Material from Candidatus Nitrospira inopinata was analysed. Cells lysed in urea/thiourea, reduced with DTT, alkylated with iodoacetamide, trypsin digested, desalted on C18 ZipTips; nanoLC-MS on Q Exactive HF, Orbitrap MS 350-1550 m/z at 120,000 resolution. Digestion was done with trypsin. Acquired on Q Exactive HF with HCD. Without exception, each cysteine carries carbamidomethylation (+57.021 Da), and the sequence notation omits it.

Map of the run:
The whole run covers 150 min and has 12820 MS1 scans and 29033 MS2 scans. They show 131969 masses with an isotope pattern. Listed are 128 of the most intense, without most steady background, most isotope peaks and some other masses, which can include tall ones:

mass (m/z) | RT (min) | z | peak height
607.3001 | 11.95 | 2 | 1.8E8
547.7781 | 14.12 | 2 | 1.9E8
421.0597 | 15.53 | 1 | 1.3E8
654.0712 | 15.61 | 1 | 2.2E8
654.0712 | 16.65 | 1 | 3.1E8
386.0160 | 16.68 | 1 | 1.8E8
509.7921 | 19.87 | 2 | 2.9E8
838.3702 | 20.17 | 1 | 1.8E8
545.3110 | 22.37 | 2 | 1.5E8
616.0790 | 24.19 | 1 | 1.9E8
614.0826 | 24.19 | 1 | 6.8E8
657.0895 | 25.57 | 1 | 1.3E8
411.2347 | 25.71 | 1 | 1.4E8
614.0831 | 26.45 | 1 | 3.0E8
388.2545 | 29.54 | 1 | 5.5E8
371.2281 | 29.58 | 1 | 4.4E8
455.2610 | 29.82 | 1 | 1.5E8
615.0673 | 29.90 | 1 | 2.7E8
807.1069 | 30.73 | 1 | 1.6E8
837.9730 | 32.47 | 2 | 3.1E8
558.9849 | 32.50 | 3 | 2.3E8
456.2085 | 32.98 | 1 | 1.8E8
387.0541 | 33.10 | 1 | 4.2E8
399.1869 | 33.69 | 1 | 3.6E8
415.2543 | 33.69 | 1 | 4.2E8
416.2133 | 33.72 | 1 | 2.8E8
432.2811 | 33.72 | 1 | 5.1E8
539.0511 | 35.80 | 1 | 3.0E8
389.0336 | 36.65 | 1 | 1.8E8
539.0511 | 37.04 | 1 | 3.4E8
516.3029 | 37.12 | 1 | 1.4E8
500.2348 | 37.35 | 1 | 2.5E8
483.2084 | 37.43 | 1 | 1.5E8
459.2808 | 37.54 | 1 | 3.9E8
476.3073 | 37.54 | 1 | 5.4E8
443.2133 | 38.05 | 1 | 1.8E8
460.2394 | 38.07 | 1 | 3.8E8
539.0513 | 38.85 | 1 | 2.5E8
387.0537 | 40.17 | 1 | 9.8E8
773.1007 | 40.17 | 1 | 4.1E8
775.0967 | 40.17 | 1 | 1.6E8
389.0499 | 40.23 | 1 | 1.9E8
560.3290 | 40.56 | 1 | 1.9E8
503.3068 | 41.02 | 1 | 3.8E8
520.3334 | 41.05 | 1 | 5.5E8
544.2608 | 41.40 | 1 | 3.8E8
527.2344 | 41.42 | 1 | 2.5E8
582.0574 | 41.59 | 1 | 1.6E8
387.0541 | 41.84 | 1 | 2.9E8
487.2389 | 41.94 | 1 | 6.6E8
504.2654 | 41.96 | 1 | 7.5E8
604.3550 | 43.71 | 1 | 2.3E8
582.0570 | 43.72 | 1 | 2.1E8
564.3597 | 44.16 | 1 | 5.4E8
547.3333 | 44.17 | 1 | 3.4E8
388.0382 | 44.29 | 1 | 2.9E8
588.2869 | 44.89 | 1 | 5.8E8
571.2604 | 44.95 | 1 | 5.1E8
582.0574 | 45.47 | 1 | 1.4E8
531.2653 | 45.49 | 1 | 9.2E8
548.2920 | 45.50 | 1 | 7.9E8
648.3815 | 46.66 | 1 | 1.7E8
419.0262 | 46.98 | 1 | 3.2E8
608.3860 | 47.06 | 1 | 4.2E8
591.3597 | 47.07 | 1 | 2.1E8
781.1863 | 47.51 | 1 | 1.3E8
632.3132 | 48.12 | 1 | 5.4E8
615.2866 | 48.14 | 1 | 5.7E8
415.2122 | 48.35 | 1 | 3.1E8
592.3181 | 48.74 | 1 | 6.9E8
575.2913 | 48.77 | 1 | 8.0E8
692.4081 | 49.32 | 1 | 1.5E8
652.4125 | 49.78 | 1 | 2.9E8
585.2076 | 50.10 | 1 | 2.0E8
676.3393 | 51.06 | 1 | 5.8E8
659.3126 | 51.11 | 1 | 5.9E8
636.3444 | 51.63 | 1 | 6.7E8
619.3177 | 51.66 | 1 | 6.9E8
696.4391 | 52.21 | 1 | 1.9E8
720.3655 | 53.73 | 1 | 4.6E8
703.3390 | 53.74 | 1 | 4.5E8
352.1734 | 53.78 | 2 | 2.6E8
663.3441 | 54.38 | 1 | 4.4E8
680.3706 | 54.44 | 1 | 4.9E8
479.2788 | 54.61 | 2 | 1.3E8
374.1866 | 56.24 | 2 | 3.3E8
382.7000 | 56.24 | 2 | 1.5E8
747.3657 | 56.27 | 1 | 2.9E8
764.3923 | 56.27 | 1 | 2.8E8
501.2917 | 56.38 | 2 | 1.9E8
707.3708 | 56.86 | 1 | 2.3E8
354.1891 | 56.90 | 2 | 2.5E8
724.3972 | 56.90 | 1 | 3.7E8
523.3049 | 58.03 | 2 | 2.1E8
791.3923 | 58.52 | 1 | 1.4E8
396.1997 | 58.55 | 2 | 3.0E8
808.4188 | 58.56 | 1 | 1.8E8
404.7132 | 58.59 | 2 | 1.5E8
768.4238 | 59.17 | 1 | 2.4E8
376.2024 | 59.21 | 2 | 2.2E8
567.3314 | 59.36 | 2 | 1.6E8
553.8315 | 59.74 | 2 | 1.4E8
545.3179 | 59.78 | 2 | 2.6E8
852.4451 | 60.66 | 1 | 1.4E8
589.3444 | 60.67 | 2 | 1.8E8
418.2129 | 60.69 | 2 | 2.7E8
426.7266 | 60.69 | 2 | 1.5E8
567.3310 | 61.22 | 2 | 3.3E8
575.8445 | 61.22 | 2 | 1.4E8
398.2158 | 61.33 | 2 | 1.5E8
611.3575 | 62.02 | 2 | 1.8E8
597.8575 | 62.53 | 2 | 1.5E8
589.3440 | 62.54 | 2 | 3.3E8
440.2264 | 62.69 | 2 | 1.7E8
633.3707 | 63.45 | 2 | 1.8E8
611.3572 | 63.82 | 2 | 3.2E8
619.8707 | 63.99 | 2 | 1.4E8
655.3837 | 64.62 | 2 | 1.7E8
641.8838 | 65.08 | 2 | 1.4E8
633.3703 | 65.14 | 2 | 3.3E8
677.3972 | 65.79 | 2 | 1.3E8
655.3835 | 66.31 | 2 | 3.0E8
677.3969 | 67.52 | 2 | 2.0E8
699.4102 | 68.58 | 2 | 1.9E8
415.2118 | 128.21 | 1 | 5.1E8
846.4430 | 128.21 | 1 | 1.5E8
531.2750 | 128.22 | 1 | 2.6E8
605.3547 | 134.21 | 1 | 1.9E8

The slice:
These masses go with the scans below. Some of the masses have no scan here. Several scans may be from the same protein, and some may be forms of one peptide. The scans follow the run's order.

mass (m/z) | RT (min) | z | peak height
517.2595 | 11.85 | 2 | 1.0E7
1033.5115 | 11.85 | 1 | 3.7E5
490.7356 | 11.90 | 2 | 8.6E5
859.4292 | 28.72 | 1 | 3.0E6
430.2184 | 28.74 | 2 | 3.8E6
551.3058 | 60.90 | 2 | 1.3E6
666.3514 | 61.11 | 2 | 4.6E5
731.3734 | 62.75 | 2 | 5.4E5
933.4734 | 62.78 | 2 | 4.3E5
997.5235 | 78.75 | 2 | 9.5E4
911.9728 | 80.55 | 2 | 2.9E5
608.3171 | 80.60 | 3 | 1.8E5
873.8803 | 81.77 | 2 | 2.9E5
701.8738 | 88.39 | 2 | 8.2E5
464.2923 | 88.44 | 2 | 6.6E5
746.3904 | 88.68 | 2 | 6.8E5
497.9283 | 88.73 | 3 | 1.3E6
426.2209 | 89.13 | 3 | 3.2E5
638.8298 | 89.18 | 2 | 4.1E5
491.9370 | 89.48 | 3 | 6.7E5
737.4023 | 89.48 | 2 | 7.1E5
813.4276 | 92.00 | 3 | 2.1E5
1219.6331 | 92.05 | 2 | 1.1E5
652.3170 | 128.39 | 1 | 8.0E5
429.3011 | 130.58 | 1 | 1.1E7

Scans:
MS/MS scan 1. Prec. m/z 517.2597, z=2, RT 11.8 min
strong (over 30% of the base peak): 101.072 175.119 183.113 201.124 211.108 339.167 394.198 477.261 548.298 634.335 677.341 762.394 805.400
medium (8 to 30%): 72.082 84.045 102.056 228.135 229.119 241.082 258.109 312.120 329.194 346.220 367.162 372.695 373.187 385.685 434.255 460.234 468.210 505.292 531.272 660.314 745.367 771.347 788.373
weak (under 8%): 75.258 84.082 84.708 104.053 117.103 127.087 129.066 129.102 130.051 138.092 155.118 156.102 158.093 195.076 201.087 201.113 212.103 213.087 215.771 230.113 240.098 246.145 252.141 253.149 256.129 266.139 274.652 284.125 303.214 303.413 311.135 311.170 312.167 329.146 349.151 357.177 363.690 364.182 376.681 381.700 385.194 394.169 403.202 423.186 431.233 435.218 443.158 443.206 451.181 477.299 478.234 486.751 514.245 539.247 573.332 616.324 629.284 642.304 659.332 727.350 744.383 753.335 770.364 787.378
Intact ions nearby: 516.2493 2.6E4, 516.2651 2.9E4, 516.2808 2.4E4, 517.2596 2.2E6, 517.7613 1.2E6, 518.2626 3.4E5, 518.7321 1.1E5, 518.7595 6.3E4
Match: EVQEAMK[Carbamyl]R
Conf.: 90%
Annotation: y1 at 175.119 | y2 at 346.220 | y3 at 477.261 | y4 at 548.298 | y4^2 at 274.652 | y5 at 677.341 | y6 at 805.400 | y6^2 at 403.202 | b2 at 229.119 | b3 at 357.177 | y1-NH3 at 158.093 | y2-NH3 at 329.194 | y3-NH3 at 460.234 | y4-NH3 at 531.272 | y4-NH3^2 at 266.139 | y5-H2O at 659.332 | y5-NH3 at 660.314 | y6-NH3 at 788.373 | y6-H2O^2 at 394.198 | b2-H2O at 211.108 | b4-H2O at 468.210 | b5-H2O at 539.247 | a1 at 102.056 | a2 at 201.124 | EA internal at 201.087 | VQ internal at 228.135 | QE-CO internal at 230.113 | QE-H2O internal at 240.098 | QE internal at 258.109 | QEA-H2O internal at 311.135 | QEA internal at 329.146 | imm V at 72.082 | imm E-H2O at 84.045 | imm Q at 101.072 | imm M at 104.053

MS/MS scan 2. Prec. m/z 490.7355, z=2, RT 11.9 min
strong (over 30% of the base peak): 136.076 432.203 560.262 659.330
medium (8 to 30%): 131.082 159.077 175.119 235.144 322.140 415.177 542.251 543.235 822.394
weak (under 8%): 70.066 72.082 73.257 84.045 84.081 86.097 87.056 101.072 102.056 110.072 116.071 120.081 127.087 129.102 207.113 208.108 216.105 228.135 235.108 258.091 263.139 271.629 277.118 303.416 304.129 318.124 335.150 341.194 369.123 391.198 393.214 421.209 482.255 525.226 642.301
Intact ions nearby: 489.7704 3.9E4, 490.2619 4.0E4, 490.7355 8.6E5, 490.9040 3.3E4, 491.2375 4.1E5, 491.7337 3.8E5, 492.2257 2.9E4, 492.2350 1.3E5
Match: SAYVQPCR
Conf.: 99%
Annotation: y1 at 175.119 | y2 at 335.150 | y3 at 432.203 | y4 at 560.262 | y5 at 659.330 | y6 at 822.394 | b2 at 159.077 | b3 at 322.140 | b4 at 421.209 | y2-NH3 at 318.124 | y3-NH3 at 415.177 | y4-H2O at 542.251 | y4-NH3 at 543.235 | y5-NH3 at 642.301 | b3-H2O at 304.129 | a2 at 131.082 | a4 at 393.214 | AY-CO internal at 207.113 | VQ internal at 228.135 | AY internal at 235.108 | YV-CO internal at 235.144 | PC internal at 258.091 | YV internal at 263.139 | YVQ internal at 391.198 | imm P at 70.066 | imm V at 72.082 | imm Q-NH3 at 84.045 | imm Q at 101.072 | imm Y at 136.076

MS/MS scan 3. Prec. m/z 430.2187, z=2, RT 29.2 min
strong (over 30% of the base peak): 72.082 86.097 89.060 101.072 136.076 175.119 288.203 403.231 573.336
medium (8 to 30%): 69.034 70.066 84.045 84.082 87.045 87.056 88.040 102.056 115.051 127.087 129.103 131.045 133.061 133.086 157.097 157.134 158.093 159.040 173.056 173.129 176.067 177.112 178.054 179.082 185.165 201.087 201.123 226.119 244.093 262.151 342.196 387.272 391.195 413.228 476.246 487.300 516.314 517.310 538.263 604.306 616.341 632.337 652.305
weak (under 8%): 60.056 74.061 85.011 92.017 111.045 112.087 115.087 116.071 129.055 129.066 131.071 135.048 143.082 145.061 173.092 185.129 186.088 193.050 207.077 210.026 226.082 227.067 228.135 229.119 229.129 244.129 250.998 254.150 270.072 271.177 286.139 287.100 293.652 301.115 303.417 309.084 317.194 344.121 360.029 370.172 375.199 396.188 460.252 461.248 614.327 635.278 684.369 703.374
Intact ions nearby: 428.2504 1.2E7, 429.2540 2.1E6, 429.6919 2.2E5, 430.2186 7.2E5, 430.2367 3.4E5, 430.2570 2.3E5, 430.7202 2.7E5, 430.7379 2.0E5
Match: [Carbamyl]-DQGIDLR
Conf.: 90%
Annotation: y1 at 175.119 | y2 at 288.203 | y3 at 403.231 | y4 at 516.314 | y5 at 573.336 | b1 at 159.040 | b2 at 287.100 | b3 at 344.121 | y1-NH3 at 158.093 | y2-NH3 at 271.177 | y6-NH3 at 684.369 | y6-H2O^2 at 342.196 | b2-NH3 at 270.072 | a1 at 131.045 | GID internal at 286.139 | imm Q-NH3 at 84.045 | imm L/I at 86.097 | imm D at 88.040 | imm Q at 101.072 | imm R-NH3 at 112.087

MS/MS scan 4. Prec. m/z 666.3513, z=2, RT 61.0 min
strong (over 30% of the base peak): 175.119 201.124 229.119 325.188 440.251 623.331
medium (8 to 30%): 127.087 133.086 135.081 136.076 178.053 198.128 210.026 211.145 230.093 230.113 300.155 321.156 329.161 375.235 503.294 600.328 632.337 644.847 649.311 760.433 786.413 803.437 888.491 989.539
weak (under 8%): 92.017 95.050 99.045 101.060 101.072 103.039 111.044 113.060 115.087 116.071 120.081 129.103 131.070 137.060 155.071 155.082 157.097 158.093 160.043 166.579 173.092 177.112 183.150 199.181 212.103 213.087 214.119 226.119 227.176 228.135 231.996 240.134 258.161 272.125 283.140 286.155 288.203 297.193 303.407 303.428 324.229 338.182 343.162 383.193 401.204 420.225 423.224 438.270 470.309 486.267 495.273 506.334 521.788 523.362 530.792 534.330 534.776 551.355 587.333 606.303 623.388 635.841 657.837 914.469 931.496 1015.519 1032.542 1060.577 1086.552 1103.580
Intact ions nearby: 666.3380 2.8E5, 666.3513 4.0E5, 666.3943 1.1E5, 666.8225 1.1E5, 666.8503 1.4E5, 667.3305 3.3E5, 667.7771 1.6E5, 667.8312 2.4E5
Match: no peptide assigned

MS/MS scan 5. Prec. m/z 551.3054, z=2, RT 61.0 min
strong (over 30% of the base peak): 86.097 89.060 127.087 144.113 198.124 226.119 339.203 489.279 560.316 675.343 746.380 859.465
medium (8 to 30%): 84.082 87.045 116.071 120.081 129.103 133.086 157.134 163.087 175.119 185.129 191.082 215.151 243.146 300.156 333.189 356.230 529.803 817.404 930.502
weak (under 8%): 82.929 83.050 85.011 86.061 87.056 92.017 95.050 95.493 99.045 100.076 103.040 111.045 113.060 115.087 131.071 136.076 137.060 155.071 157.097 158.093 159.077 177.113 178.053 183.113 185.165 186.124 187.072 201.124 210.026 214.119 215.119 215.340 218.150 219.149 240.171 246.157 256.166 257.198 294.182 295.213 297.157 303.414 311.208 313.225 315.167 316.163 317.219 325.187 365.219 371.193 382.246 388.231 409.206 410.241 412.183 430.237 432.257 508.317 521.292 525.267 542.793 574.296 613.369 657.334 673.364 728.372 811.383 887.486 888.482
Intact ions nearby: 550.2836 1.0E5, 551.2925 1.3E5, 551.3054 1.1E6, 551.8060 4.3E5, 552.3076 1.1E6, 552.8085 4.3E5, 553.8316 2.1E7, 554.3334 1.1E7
Match: K[Carbamyl]ALADAGVSAR
Conf.: 90%
Annotation: y1 at 175.119 | y2 at 246.157 | y3 at 333.189 | y4 at 432.257 | y5 at 489.279 | y6 at 560.316 | y7 at 675.343 | y8 at 746.380 | y9 at 859.465 | y9^2 at 430.237 | y10 at 930.502 | b2 at 243.146 | b3 at 356.230 | y1-NH3 at 158.093 | y3-NH3 at 316.163 | y7-H2O at 657.334 | y8-H2O at 728.372 | b2-NH3 at 226.119 | b3-NH3 at 339.203 | b4-NH3 at 410.241 | b5-NH3 at 525.267 | a1 at 144.113 | a2 at 215.151 | parent-NH3^2 at 542.793 | GV-CO internal at 129.103 | GV internal at 157.097 | AL-CO internal at 157.134 | SA internal at 159.077 | AL internal at 185.129 | AD internal at 187.072 | ALA internal at 256.166 | LAD internal at 300.156 | AGVS internal at 315.167 | ALAD internal at 371.193 | imm L/I at 86.097

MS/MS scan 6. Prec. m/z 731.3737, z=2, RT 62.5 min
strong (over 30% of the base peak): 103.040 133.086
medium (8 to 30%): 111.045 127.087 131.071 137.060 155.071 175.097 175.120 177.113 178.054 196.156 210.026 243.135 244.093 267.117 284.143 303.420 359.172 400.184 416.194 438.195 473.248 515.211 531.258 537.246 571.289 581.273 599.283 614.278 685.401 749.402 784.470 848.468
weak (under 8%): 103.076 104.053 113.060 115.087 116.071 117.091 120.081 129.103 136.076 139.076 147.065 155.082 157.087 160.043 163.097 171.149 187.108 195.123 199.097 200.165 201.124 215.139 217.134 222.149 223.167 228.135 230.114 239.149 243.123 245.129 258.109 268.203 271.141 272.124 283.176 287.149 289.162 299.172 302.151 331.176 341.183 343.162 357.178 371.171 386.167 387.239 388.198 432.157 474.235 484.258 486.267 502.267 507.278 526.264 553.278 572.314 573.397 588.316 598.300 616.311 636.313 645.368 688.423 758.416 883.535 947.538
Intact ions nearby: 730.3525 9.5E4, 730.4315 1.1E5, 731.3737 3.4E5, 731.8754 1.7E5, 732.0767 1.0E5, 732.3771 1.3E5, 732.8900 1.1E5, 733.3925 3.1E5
Match: [Carbamyl]-DINEVVLVGGM[Oxidation]TR
Conf.: 40%
Annotation: y1 at 175.120 | y5 at 537.246 | y6 at 636.313 | y7 at 749.402 | y8 at 848.468 | y9 at 947.538 | b2 at 272.124 | b3 at 386.167 | b4 at 515.211 | b5 at 614.278 | y5-CH4SO at 473.248 | y6-CH4SO at 572.314 | y7-CH4SO at 685.401 | y8-CH4SO at 784.470 | y9-CH4SO at 883.535 | imm M at 104.053

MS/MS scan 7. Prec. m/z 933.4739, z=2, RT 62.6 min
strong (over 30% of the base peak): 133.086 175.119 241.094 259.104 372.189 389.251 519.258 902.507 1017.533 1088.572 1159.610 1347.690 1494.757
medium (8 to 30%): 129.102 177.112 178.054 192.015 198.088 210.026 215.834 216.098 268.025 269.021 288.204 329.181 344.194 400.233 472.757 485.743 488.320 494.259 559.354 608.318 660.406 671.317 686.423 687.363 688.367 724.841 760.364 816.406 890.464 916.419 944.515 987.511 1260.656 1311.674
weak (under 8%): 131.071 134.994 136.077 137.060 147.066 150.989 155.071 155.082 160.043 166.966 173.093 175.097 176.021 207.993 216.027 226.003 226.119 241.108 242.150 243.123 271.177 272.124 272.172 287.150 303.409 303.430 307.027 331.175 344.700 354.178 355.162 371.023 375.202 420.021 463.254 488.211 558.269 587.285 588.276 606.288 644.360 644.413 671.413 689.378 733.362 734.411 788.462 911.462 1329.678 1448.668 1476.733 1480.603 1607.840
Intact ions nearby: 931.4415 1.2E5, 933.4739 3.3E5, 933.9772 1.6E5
Match: [Carbamyl]-SQIFSTAADNQTAVTIR
Conf.: 90%
Annotation: y1 at 175.119 | y2 at 288.204 | y3 at 389.251 | y4 at 488.320 | y5 at 559.354 | y6 at 660.406 | y7 at 788.462 | y8 at 902.507 | y9 at 1017.533 | y10 at 1088.572 | y11 at 1159.610 | y12 at 1260.656 | y13 at 1347.690 | y14 at 1494.757 | y15 at 1607.840 | b2 at 259.104 | b3 at 372.189 | b4 at 519.258 | b5 at 606.288 | y2-NH3 at 271.177 | y13-H2O at 1329.678 | b2-H2O at 241.094 | b3-H2O at 354.178 | b3-NH3 at 355.162 | b5-H2O at 588.276 | b7-H2O at 760.364 | a3 at 344.194 | TA-H2O internal at 155.082 | TA internal at 173.093 | QI internal at 242.150

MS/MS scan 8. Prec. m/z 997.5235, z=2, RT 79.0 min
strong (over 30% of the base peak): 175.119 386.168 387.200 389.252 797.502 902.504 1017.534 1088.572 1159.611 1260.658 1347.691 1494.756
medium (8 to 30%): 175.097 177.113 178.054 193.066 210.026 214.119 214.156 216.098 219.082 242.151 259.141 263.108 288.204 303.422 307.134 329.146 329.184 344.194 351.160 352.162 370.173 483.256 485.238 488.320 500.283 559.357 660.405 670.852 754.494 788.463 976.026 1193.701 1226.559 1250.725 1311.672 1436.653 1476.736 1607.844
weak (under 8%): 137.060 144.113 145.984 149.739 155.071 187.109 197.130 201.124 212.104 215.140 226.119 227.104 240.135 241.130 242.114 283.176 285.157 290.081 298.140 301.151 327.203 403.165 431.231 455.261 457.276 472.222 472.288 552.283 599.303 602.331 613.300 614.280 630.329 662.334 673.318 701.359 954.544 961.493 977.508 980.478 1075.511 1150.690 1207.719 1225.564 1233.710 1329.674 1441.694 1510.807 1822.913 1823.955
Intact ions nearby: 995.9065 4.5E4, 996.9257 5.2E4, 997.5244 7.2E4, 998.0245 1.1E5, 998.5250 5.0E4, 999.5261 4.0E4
Compared with scan 7, the neutral mass is about 128.10 Da heavier. Shared peaks include that scan's y8, y9, y10, y11, y12, y13, y14 and y15. Moved by the same mass: scan 7's b2 to 387.200 (b3 here), b3 to 500.283 (b4 here).
Match: [Carbamyl]-KSQIFSTAADNQTAVTIR
Conf.: 55%
Next best: K[Carbamyl]SQIFSTAADNQTAVTIR, 35%
The peaks do not settle the modification site.
Annotation for the first candidate: y1 at 175.119 | y2 at 288.204 | y3 at 389.252 | y4 at 488.320 | y5 at 559.357 | y6 at 660.405 | y7 at 788.463 | y8 at 902.504 | y9 at 1017.534 | y10 at 1088.572 | y11 at 1159.611 | y12 at 1260.658 | y13 at 1347.691 | y14 at 1494.756 | y15 at 1607.844 | b2 at 259.141 | b3 at 387.200 | b4 at 500.283 | b9 at 977.508 | y13-H2O at 1329.674 | y14-H2O at 1476.736 | b2-H2O at 241.130 | b2-NH3 at 242.114 | b3-NH3 at 370.173 | b4-NH3 at 483.256 | b5-NH3 at 630.329 | b10-NH3 at 1075.511 | a1 at 144.113 | a4 at 472.288 | TI-H2O internal at 197.130 | VT internal at 201.124 | QI-CO internal at 214.156 | TI internal at 215.140 | SQ internal at 216.098 | QI internal at 242.151 | QTA internal at 301.151 | SQI internal at 329.184

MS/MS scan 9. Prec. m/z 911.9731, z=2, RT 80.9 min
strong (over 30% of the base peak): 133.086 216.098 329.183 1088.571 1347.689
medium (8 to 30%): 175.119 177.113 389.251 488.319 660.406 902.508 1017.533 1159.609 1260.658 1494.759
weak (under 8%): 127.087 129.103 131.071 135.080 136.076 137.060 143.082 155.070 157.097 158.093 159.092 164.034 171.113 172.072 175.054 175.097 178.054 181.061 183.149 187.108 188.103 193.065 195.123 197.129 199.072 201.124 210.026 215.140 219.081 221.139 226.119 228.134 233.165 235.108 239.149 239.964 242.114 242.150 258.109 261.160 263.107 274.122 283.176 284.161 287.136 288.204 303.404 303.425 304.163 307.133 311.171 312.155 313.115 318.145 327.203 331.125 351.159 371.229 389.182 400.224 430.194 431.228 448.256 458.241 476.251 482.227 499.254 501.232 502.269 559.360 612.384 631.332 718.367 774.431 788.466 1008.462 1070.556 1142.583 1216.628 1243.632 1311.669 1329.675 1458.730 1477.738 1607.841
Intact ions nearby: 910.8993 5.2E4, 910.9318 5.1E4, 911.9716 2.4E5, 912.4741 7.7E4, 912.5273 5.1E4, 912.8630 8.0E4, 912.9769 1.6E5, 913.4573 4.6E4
Compared with scan 7, this peptide measures about 43.00 Da lighter. Recurring here: that scan's y8, y9, y10, y11, y12, y13, y14 and y15. Shifted by that mass: scan 7's b2 to 216.098, b3 to 329.183, b4 to 476.251.
Match: SQIFSTAADNQTAVTIR
Conf.: 99%
Annotation: y1 at 175.119 | y2 at 288.204 | y3 at 389.251 | y4 at 488.319 | y5 at 559.360 | y6 at 660.406 | y7 at 788.466 | y8 at 902.508 | y9 at 1017.533 | y10 at 1088.571 | y11 at 1159.609 | y12 at 1260.658 | y13 at 1347.689 | y14 at 1494.759 | y15 at 1607.841 | b2 at 216.098 | b3 at 329.183 | b4 at 476.251 | y1-NH3 at 158.093 | y10-H2O at 1070.556 | y11-NH3 at 1142.583 | y12-NH3 at 1243.632 | y13-H2O at 1329.675 | y14-NH3 at 1477.738 | b2-NH3 at 199.072 | b3-H2O at 311.171 | b3-NH3 at 312.155 | b4-H2O at 458.241 | a2 at 188.103 | a4 at 448.256 | AA internal at 143.082 | AV internal at 171.113 | TI-H2O internal at 197.129 | VT internal at 201.124 | TI internal at 215.140 | IF-CO internal at 233.165 | FS internal at 235.108 | QI internal at 242.150 | AAD internal at 258.109 | IF internal at 261.160

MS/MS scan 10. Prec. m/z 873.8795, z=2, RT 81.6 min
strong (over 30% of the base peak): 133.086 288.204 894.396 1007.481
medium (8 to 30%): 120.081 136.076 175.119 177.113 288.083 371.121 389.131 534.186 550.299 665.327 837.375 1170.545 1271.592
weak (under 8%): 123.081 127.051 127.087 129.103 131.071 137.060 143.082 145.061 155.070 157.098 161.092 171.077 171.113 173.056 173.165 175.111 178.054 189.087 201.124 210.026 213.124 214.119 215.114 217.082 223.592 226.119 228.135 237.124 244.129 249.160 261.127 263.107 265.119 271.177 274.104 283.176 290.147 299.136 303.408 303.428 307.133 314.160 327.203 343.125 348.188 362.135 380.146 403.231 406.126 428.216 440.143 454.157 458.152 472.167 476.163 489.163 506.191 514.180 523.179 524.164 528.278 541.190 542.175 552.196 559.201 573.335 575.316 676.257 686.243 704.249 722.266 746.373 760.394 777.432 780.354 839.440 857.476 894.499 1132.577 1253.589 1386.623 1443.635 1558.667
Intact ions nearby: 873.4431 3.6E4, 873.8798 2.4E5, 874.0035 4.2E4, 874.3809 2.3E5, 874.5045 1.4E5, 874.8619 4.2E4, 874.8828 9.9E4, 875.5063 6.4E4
Match: STN[Deamidated]GDTYLGGDDFDLR
Conf.: 99%
Annotation: y1 at 175.119 | y2 at 288.204 | y3 at 403.231 | y4 at 550.299 | y5 at 665.327 | y6 at 780.354 | y7 at 837.375 | y8 at 894.396 | y9 at 1007.481 | y10 at 1170.545 | y11 at 1271.592 | y12 at 1386.623 | y13 at 1443.635 | y14 at 1558.667 | b2 at 189.087 | b5 at 476.163 | y2-NH3 at 271.177 | y11-H2O at 1253.589 | b2-H2O at 171.077 | b4-H2O at 343.125 | b5-H2O at 458.152 | b6-H2O at 559.201 | b7-H2O at 722.266 | a2 at 161.092 | N[Deamidated]G-CO internal at 145.061 | LG internal at 171.113 | N[Deamidated]G internal at 173.056 | TN[Deamidated] internal at 217.082 | LGG internal at 228.135 | TY-CO internal at 237.124 | TY internal at 265.119 | TN[Deamidated]G internal at 274.104 | N[Deamidated]GD internal at 288.083 | DTY-H2O internal at 362.135 | DTY internal at 380.146 | TN[Deamidated]GD internal at 389.131 | imm F at 120.081 | imm Y at 136.076

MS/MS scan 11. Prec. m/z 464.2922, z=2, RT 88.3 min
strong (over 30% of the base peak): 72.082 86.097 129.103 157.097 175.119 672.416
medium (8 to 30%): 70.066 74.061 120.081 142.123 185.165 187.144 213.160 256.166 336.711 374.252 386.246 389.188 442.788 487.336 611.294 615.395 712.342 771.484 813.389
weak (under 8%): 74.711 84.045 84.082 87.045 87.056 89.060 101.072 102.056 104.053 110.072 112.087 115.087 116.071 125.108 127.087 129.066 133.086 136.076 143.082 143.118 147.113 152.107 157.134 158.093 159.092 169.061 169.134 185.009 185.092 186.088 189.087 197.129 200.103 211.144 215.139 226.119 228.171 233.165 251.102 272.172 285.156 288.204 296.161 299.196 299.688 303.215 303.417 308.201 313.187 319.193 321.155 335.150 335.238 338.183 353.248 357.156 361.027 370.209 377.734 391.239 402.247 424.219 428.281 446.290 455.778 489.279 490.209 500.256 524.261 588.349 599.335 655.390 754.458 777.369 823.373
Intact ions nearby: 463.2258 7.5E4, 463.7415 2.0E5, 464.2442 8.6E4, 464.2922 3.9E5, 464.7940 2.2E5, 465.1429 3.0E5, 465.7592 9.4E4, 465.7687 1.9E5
Match: [Carbamyl]-LVGQIAKR
Conf.: 85%
Annotation: y1 at 175.119 | y2 at 303.215 | y3 at 374.252 | y4 at 487.336 | y5 at 615.395 | y5^2 at 308.201 | y6 at 672.416 | y6^2 at 336.711 | y7 at 771.484 | y7^2 at 386.246 | b1 at 157.097 | b2 at 256.166 | b3 at 313.187 | y1-NH3 at 158.093 | y5-NH3^2 at 299.688 | y6-NH3 at 655.390 | y7-NH3 at 754.458 | y7-NH3^2 at 377.734 | b4-NH3 at 424.219 | a1 at 129.103 | a2 at 228.171 | parent-NH3^2 at 455.778 | GQ internal at 186.088 | VGQ internal at 285.156 | GQIA internal at 370.209 | imm V at 72.082 | imm Q-NH3 at 84.045 | imm K-NH3 at 84.082 | imm L/I at 86.097 | imm Q at 101.072 | imm R-NH3 at 112.087

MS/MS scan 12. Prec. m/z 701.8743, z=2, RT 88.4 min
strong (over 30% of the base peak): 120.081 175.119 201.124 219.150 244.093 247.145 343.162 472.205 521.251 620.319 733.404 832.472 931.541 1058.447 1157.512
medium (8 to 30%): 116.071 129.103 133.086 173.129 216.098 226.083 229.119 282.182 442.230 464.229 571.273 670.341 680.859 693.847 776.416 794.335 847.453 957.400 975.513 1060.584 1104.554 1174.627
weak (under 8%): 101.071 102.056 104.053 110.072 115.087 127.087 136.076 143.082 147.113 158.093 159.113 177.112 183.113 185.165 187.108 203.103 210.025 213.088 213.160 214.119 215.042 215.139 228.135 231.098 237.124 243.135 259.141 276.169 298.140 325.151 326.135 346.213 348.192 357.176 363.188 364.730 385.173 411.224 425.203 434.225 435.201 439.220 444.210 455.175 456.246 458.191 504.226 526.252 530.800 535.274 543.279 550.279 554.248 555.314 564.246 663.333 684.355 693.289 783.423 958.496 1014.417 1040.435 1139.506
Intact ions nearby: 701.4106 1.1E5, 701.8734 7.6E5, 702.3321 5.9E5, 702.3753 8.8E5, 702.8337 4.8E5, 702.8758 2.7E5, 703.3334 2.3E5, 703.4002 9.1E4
Match: DINEVVLVGGMTR
Conf.: 99%
Annotation: y1 at 175.119 | y2 at 276.169 | y4 at 464.229 | y5 at 521.251 | y6 at 620.319 | y7 at 733.404 | y8 at 832.472 | y9 at 931.541 | y10 at 1060.584 | y10^2 at 530.800 | y11 at 1174.627 | b2 at 229.119 | b3 at 343.162 | b4 at 472.205 | b5 at 571.273 | b6 at 670.341 | b7 at 783.423 | y1-NH3 at 158.093 | y2-NH3 at 259.141 | y5-NH3 at 504.226 | b3-H2O at 325.151 | b3-NH3 at 326.135 | b4-NH3 at 455.175 | b5-NH3 at 554.248 | a2 at 201.124 | a4 at 444.210 | a5 at 543.279 | VL-CO internal at 185.165 | VL internal at 213.160 | VGG internal at 214.119 | NE-CO internal at 216.098 | NE-H2O internal at 226.083 | IN internal at 228.135 | NE internal at 244.093 | INE internal at 357.176 | NEVV internal at 442.230 | INEV internal at 456.246 | imm E at 102.056 | imm M at 104.053

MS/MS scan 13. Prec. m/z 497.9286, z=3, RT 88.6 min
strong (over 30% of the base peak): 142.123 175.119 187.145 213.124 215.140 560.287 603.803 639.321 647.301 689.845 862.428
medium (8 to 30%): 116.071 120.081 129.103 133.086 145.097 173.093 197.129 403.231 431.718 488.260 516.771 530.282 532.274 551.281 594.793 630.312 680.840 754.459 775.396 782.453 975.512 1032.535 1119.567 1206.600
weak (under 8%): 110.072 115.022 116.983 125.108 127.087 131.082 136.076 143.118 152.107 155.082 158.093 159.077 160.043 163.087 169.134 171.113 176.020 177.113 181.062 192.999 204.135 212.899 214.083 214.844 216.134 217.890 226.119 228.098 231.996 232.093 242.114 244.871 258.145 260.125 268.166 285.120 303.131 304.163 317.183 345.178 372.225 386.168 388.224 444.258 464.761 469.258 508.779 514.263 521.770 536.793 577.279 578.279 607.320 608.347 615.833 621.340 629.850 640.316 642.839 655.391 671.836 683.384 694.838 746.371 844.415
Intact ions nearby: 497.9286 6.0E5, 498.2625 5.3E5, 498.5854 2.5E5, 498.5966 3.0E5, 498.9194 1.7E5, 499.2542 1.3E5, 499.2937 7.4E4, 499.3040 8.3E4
Match: ITASSGLSKDEVER
Conf.: 99%
Annotation: y1 at 175.119 | y2 at 304.163 | y3 at 403.231 | y4 at 532.274 | y5 at 647.301 | y6 at 775.396 | y7 at 862.428 | y7^2 at 431.718 | y8 at 975.512 | y8^2 at 488.260 | y9 at 1032.535 | y9^2 at 516.771 | y10 at 1119.567 | y10^2 at 560.287 | y11 at 1206.600 | y11^2 at 603.803 | y12^2 at 639.321 | y13^2 at 689.845 | b2 at 215.140 | y1-NH3 at 158.093 | y4-H2O at 514.263 | y7-H2O at 844.415 | y10-H2O^2 at 551.281 | y11-H2O^2 at 594.793 | y12-H2O^2 at 630.312 | y13-H2O^2 at 680.840 | b2-H2O at 197.129 | b3-H2O at 268.166 | a2 at 187.145 | AS-CO internal at 131.082 | GL-CO internal at 143.118 | TA-CO internal at 145.097 | TA-H2O internal at 155.082 | AS internal at 159.077 | GL internal at 171.113 | TA internal at 173.093 | SSG-H2O internal at 214.083 | SK internal at 216.134 | SSG internal at 232.093 | TAS-H2O internal at 242.114 | SGL internal at 258.145 | TAS internal at 260.125 | ASSG internal at 303.131 | SSGL internal at 345.178

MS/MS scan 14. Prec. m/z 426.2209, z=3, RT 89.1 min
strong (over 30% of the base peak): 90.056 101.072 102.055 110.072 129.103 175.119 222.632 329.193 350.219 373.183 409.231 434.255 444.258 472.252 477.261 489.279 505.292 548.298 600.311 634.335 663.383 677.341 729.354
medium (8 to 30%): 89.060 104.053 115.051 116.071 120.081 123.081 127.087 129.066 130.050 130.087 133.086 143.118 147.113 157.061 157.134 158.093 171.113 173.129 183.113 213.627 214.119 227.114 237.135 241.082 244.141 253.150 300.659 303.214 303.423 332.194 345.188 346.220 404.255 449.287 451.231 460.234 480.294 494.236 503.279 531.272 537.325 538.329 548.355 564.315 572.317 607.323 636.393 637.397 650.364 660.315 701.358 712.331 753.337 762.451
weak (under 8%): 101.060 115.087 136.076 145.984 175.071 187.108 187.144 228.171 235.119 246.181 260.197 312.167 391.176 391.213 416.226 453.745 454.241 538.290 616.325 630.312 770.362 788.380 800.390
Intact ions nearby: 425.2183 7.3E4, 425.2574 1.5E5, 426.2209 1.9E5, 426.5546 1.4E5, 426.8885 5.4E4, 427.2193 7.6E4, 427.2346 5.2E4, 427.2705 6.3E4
Against scan 1, the neutral mass is about 243.14 Da heavier. Shared peaks include that scan's y1, y2, y3, y4 and y5. Shifted by that mass: that scan's b2 to 472.252 (b4 here), b3 to 600.311 (b5 here).
Match: SREVQEAMK[Carbamyl]R
Conf.: 90%
Annotation: y1 at 175.119 | y2 at 346.220 | y3 at 477.261 | y4 at 548.298 | y5 at 677.341 | b2 at 244.141 | b3 at 373.183 | b4 at 472.252 | b5 at 600.311 | b5^2 at 300.659 | b6 at 729.354 | b7 at 800.390 | y1-NH3 at 158.093 | y2-NH3 at 329.193 | y3-NH3 at 460.234 | y4-NH3 at 531.272 | y5-NH3 at 660.315 | y6-NH3 at 788.380 | b2-NH3 at 227.114 | b4-H2O at 454.241 | b6-NH3 at 712.331 | a3 at 345.188 | a4 at 444.258 | a5 at 572.317 | a6 at 701.358 | imm Q at 101.072 | imm E at 102.055 | imm M at 104.053

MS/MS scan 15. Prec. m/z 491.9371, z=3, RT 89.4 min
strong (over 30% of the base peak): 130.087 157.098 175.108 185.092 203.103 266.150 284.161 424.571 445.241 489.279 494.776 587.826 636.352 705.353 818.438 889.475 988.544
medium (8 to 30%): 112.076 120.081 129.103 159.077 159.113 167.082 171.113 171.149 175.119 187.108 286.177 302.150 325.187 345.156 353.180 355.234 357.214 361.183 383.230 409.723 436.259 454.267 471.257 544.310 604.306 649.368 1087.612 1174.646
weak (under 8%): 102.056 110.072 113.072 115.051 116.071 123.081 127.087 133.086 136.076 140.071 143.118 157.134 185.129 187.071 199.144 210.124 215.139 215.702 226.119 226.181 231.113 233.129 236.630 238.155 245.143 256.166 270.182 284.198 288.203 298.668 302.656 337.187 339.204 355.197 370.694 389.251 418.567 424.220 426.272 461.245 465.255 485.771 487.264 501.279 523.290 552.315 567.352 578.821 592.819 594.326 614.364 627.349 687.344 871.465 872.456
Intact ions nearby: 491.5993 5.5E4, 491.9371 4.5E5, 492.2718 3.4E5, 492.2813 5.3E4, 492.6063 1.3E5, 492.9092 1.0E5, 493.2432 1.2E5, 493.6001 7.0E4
Match: TTPSVVAITDKGER
Conf.: 99%
Annotation: y1 at 175.119 | y3 at 361.183 | y4 at 489.279 | y4^2 at 245.143 | y5 at 604.306 | y5^2 at 302.656 | y6 at 705.353 | y6^2 at 353.180 | y7 at 818.438 | y7^2 at 409.723 | y8 at 889.475 | y8^2 at 445.241 | y9 at 988.544 | y9^2 at 494.776 | y10 at 1087.612 | y10^2 at 544.310 | y11 at 1174.646 | y11^2 at 587.826 | y12^2 at 636.352 | y12^3 at 424.571 | b2 at 203.103 | y4-NH3^2 at 236.630 | y6-H2O at 687.344 | y8-H2O at 871.465 | y8-NH3 at 872.456 | y9-H2O^2 at 485.771 | y11-H2O^2 at 578.821 | y12-H2O^2 at 627.349 | b2-H2O at 185.092 | a2 at 175.108 | VA-CO internal at 143.118 | AI-CO internal at 157.134 | GE-CO internal at 159.077 | SV-CO internal at 159.113 | VA internal at 171.113 | VV-CO internal at 171.149 | AI internal at 185.129 | GE internal at 187.071 | SV internal at 187.108 | VV internal at 199.144 | IT internal at 215.139 | PSV-H2O internal at 266.150 | VVA internal at 270.182 | PSV internal at 284.161 | VAI internal at 284.198 | SVV internal at 286.177 | SVVA internal at 357.214 | PSVV internal at 383.230 | PSVVA internal at 454.267 | PSVVAI internal at 567.352 | imm E at 102.056

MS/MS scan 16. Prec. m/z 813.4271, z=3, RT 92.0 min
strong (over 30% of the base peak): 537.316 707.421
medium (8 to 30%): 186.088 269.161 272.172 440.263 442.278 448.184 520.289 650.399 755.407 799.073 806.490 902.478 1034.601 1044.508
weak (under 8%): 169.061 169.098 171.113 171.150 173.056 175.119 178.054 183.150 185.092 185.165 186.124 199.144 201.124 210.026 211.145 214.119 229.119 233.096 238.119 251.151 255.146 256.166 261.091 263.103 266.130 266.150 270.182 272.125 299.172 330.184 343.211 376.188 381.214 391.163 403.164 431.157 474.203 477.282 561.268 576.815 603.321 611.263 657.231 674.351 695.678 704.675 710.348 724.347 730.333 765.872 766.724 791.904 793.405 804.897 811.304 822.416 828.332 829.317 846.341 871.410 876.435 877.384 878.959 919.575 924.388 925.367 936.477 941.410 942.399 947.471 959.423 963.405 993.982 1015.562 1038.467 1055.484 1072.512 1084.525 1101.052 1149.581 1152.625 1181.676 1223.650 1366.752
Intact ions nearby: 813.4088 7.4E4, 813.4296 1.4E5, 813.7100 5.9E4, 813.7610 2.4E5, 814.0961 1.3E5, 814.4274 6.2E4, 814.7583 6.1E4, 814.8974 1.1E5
Match: EMANDNK[Carbamyl]LLGQFDLVGIPPAPR
Conf.: 85%
Annotation: y1 at 175.119 | y2 at 272.172 | y3 at 343.211 | y4 at 440.263 | y5 at 537.316 | y5^2 at 269.161 | y6 at 650.399 | y7 at 707.421 | y8 at 806.490 | y9 at 919.575 | y10 at 1034.601 | y11 at 1181.676 | y13 at 1366.752 | b2 at 261.091 | b7 at 846.341 | b8 at 959.423 | b9 at 1072.512 | y2-NH3 at 255.146 | y5-NH3 at 520.289 | b6-H2O at 657.231 | b7-H2O at 828.332 | b7-NH3 at 829.317 | b8-H2O at 941.410 | b8-NH3 at 942.399 | b9-NH3 at 1055.484 | a2 at 233.096 | PA internal at 169.098 | LG internal at 171.113 | IP-CO internal at 183.150 | AN internal at 186.088 | DL-CO internal at 201.124 | IP internal at 211.145 | DL internal at 229.119 | FD internal at 263.103 | PPA internal at 266.150 | LVG internal at 270.182 | LGQ internal at 299.172 | FDL internal at 376.188 | QFD internal at 391.163 | GQFD internal at 448.184

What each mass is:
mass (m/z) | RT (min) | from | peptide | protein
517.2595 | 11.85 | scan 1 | EVQEAMK[Carbamyl]R | dnaK
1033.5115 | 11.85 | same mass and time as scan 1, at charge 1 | EVQEAMK[Carbamyl]R | dnaK
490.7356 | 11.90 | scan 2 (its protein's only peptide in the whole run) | SAYVQPCR | glyQ (rests on one peptide)
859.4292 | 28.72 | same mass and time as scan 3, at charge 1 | [Carbamyl]-DQGIDLR | dnaK
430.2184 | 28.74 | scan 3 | [Carbamyl]-DQGIDLR | dnaK
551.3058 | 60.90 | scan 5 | K[Carbamyl]ALADAGVSAR | dnaK
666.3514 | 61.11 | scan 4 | unknown | -
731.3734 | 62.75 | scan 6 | [Carbamyl]-DINEVVLVGGM[Oxidation]TR (only a guess) | dnaK, if the peptide is right
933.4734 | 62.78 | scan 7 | [Carbamyl]-SQIFSTAADNQTAVTIR | dnaK
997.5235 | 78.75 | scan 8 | [Carbamyl]-KSQIFSTAADNQTAVTIR (site uncertain) | dnaK
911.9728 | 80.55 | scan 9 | SQIFSTAADNQTAVTIR | dnaK
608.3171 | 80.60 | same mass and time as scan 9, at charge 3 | SQIFSTAADNQTAVTIR | dnaK
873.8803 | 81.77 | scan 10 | STN[Deamidated]GDTYLGGDDFDLR | dnaK
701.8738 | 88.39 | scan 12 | DINEVVLVGGMTR | dnaK
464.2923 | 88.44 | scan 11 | [Carbamyl]-LVGQIAKR | dnaK
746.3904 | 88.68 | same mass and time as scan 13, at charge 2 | ITASSGLSKDEVER | dnaK
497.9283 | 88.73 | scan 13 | ITASSGLSKDEVER | dnaK
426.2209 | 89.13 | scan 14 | SREVQEAMK[Carbamyl]R | dnaK
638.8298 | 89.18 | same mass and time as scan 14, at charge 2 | SREVQEAMK[Carbamyl]R | dnaK
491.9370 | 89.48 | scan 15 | TTPSVVAITDKGER | dnaK
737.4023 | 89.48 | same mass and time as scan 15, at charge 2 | TTPSVVAITDKGER | dnaK
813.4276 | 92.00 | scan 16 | EMANDNK[Carbamyl]LLGQFDLVGIPPAPR | dnaK
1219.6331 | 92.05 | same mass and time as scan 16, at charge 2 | EMANDNK[Carbamyl]LLGQFDLVGIPPAPR | dnaK
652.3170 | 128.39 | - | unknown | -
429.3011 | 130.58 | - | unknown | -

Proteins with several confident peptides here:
- Scans 1, 3, 5, 7, 8, 9, 10, 11, 12, 13, 14, 15 and 16: 12 peptides of Chaperone protein DnaK (dnaK, A0A0S4KWA8, Candidatus Nitrospira). These scans cover residues 35-56, 79-88, 215-230, 242-248, 317-340, 417-434, 441-462 and 496-509 of its 643 residues. Scan 6 may belong here too.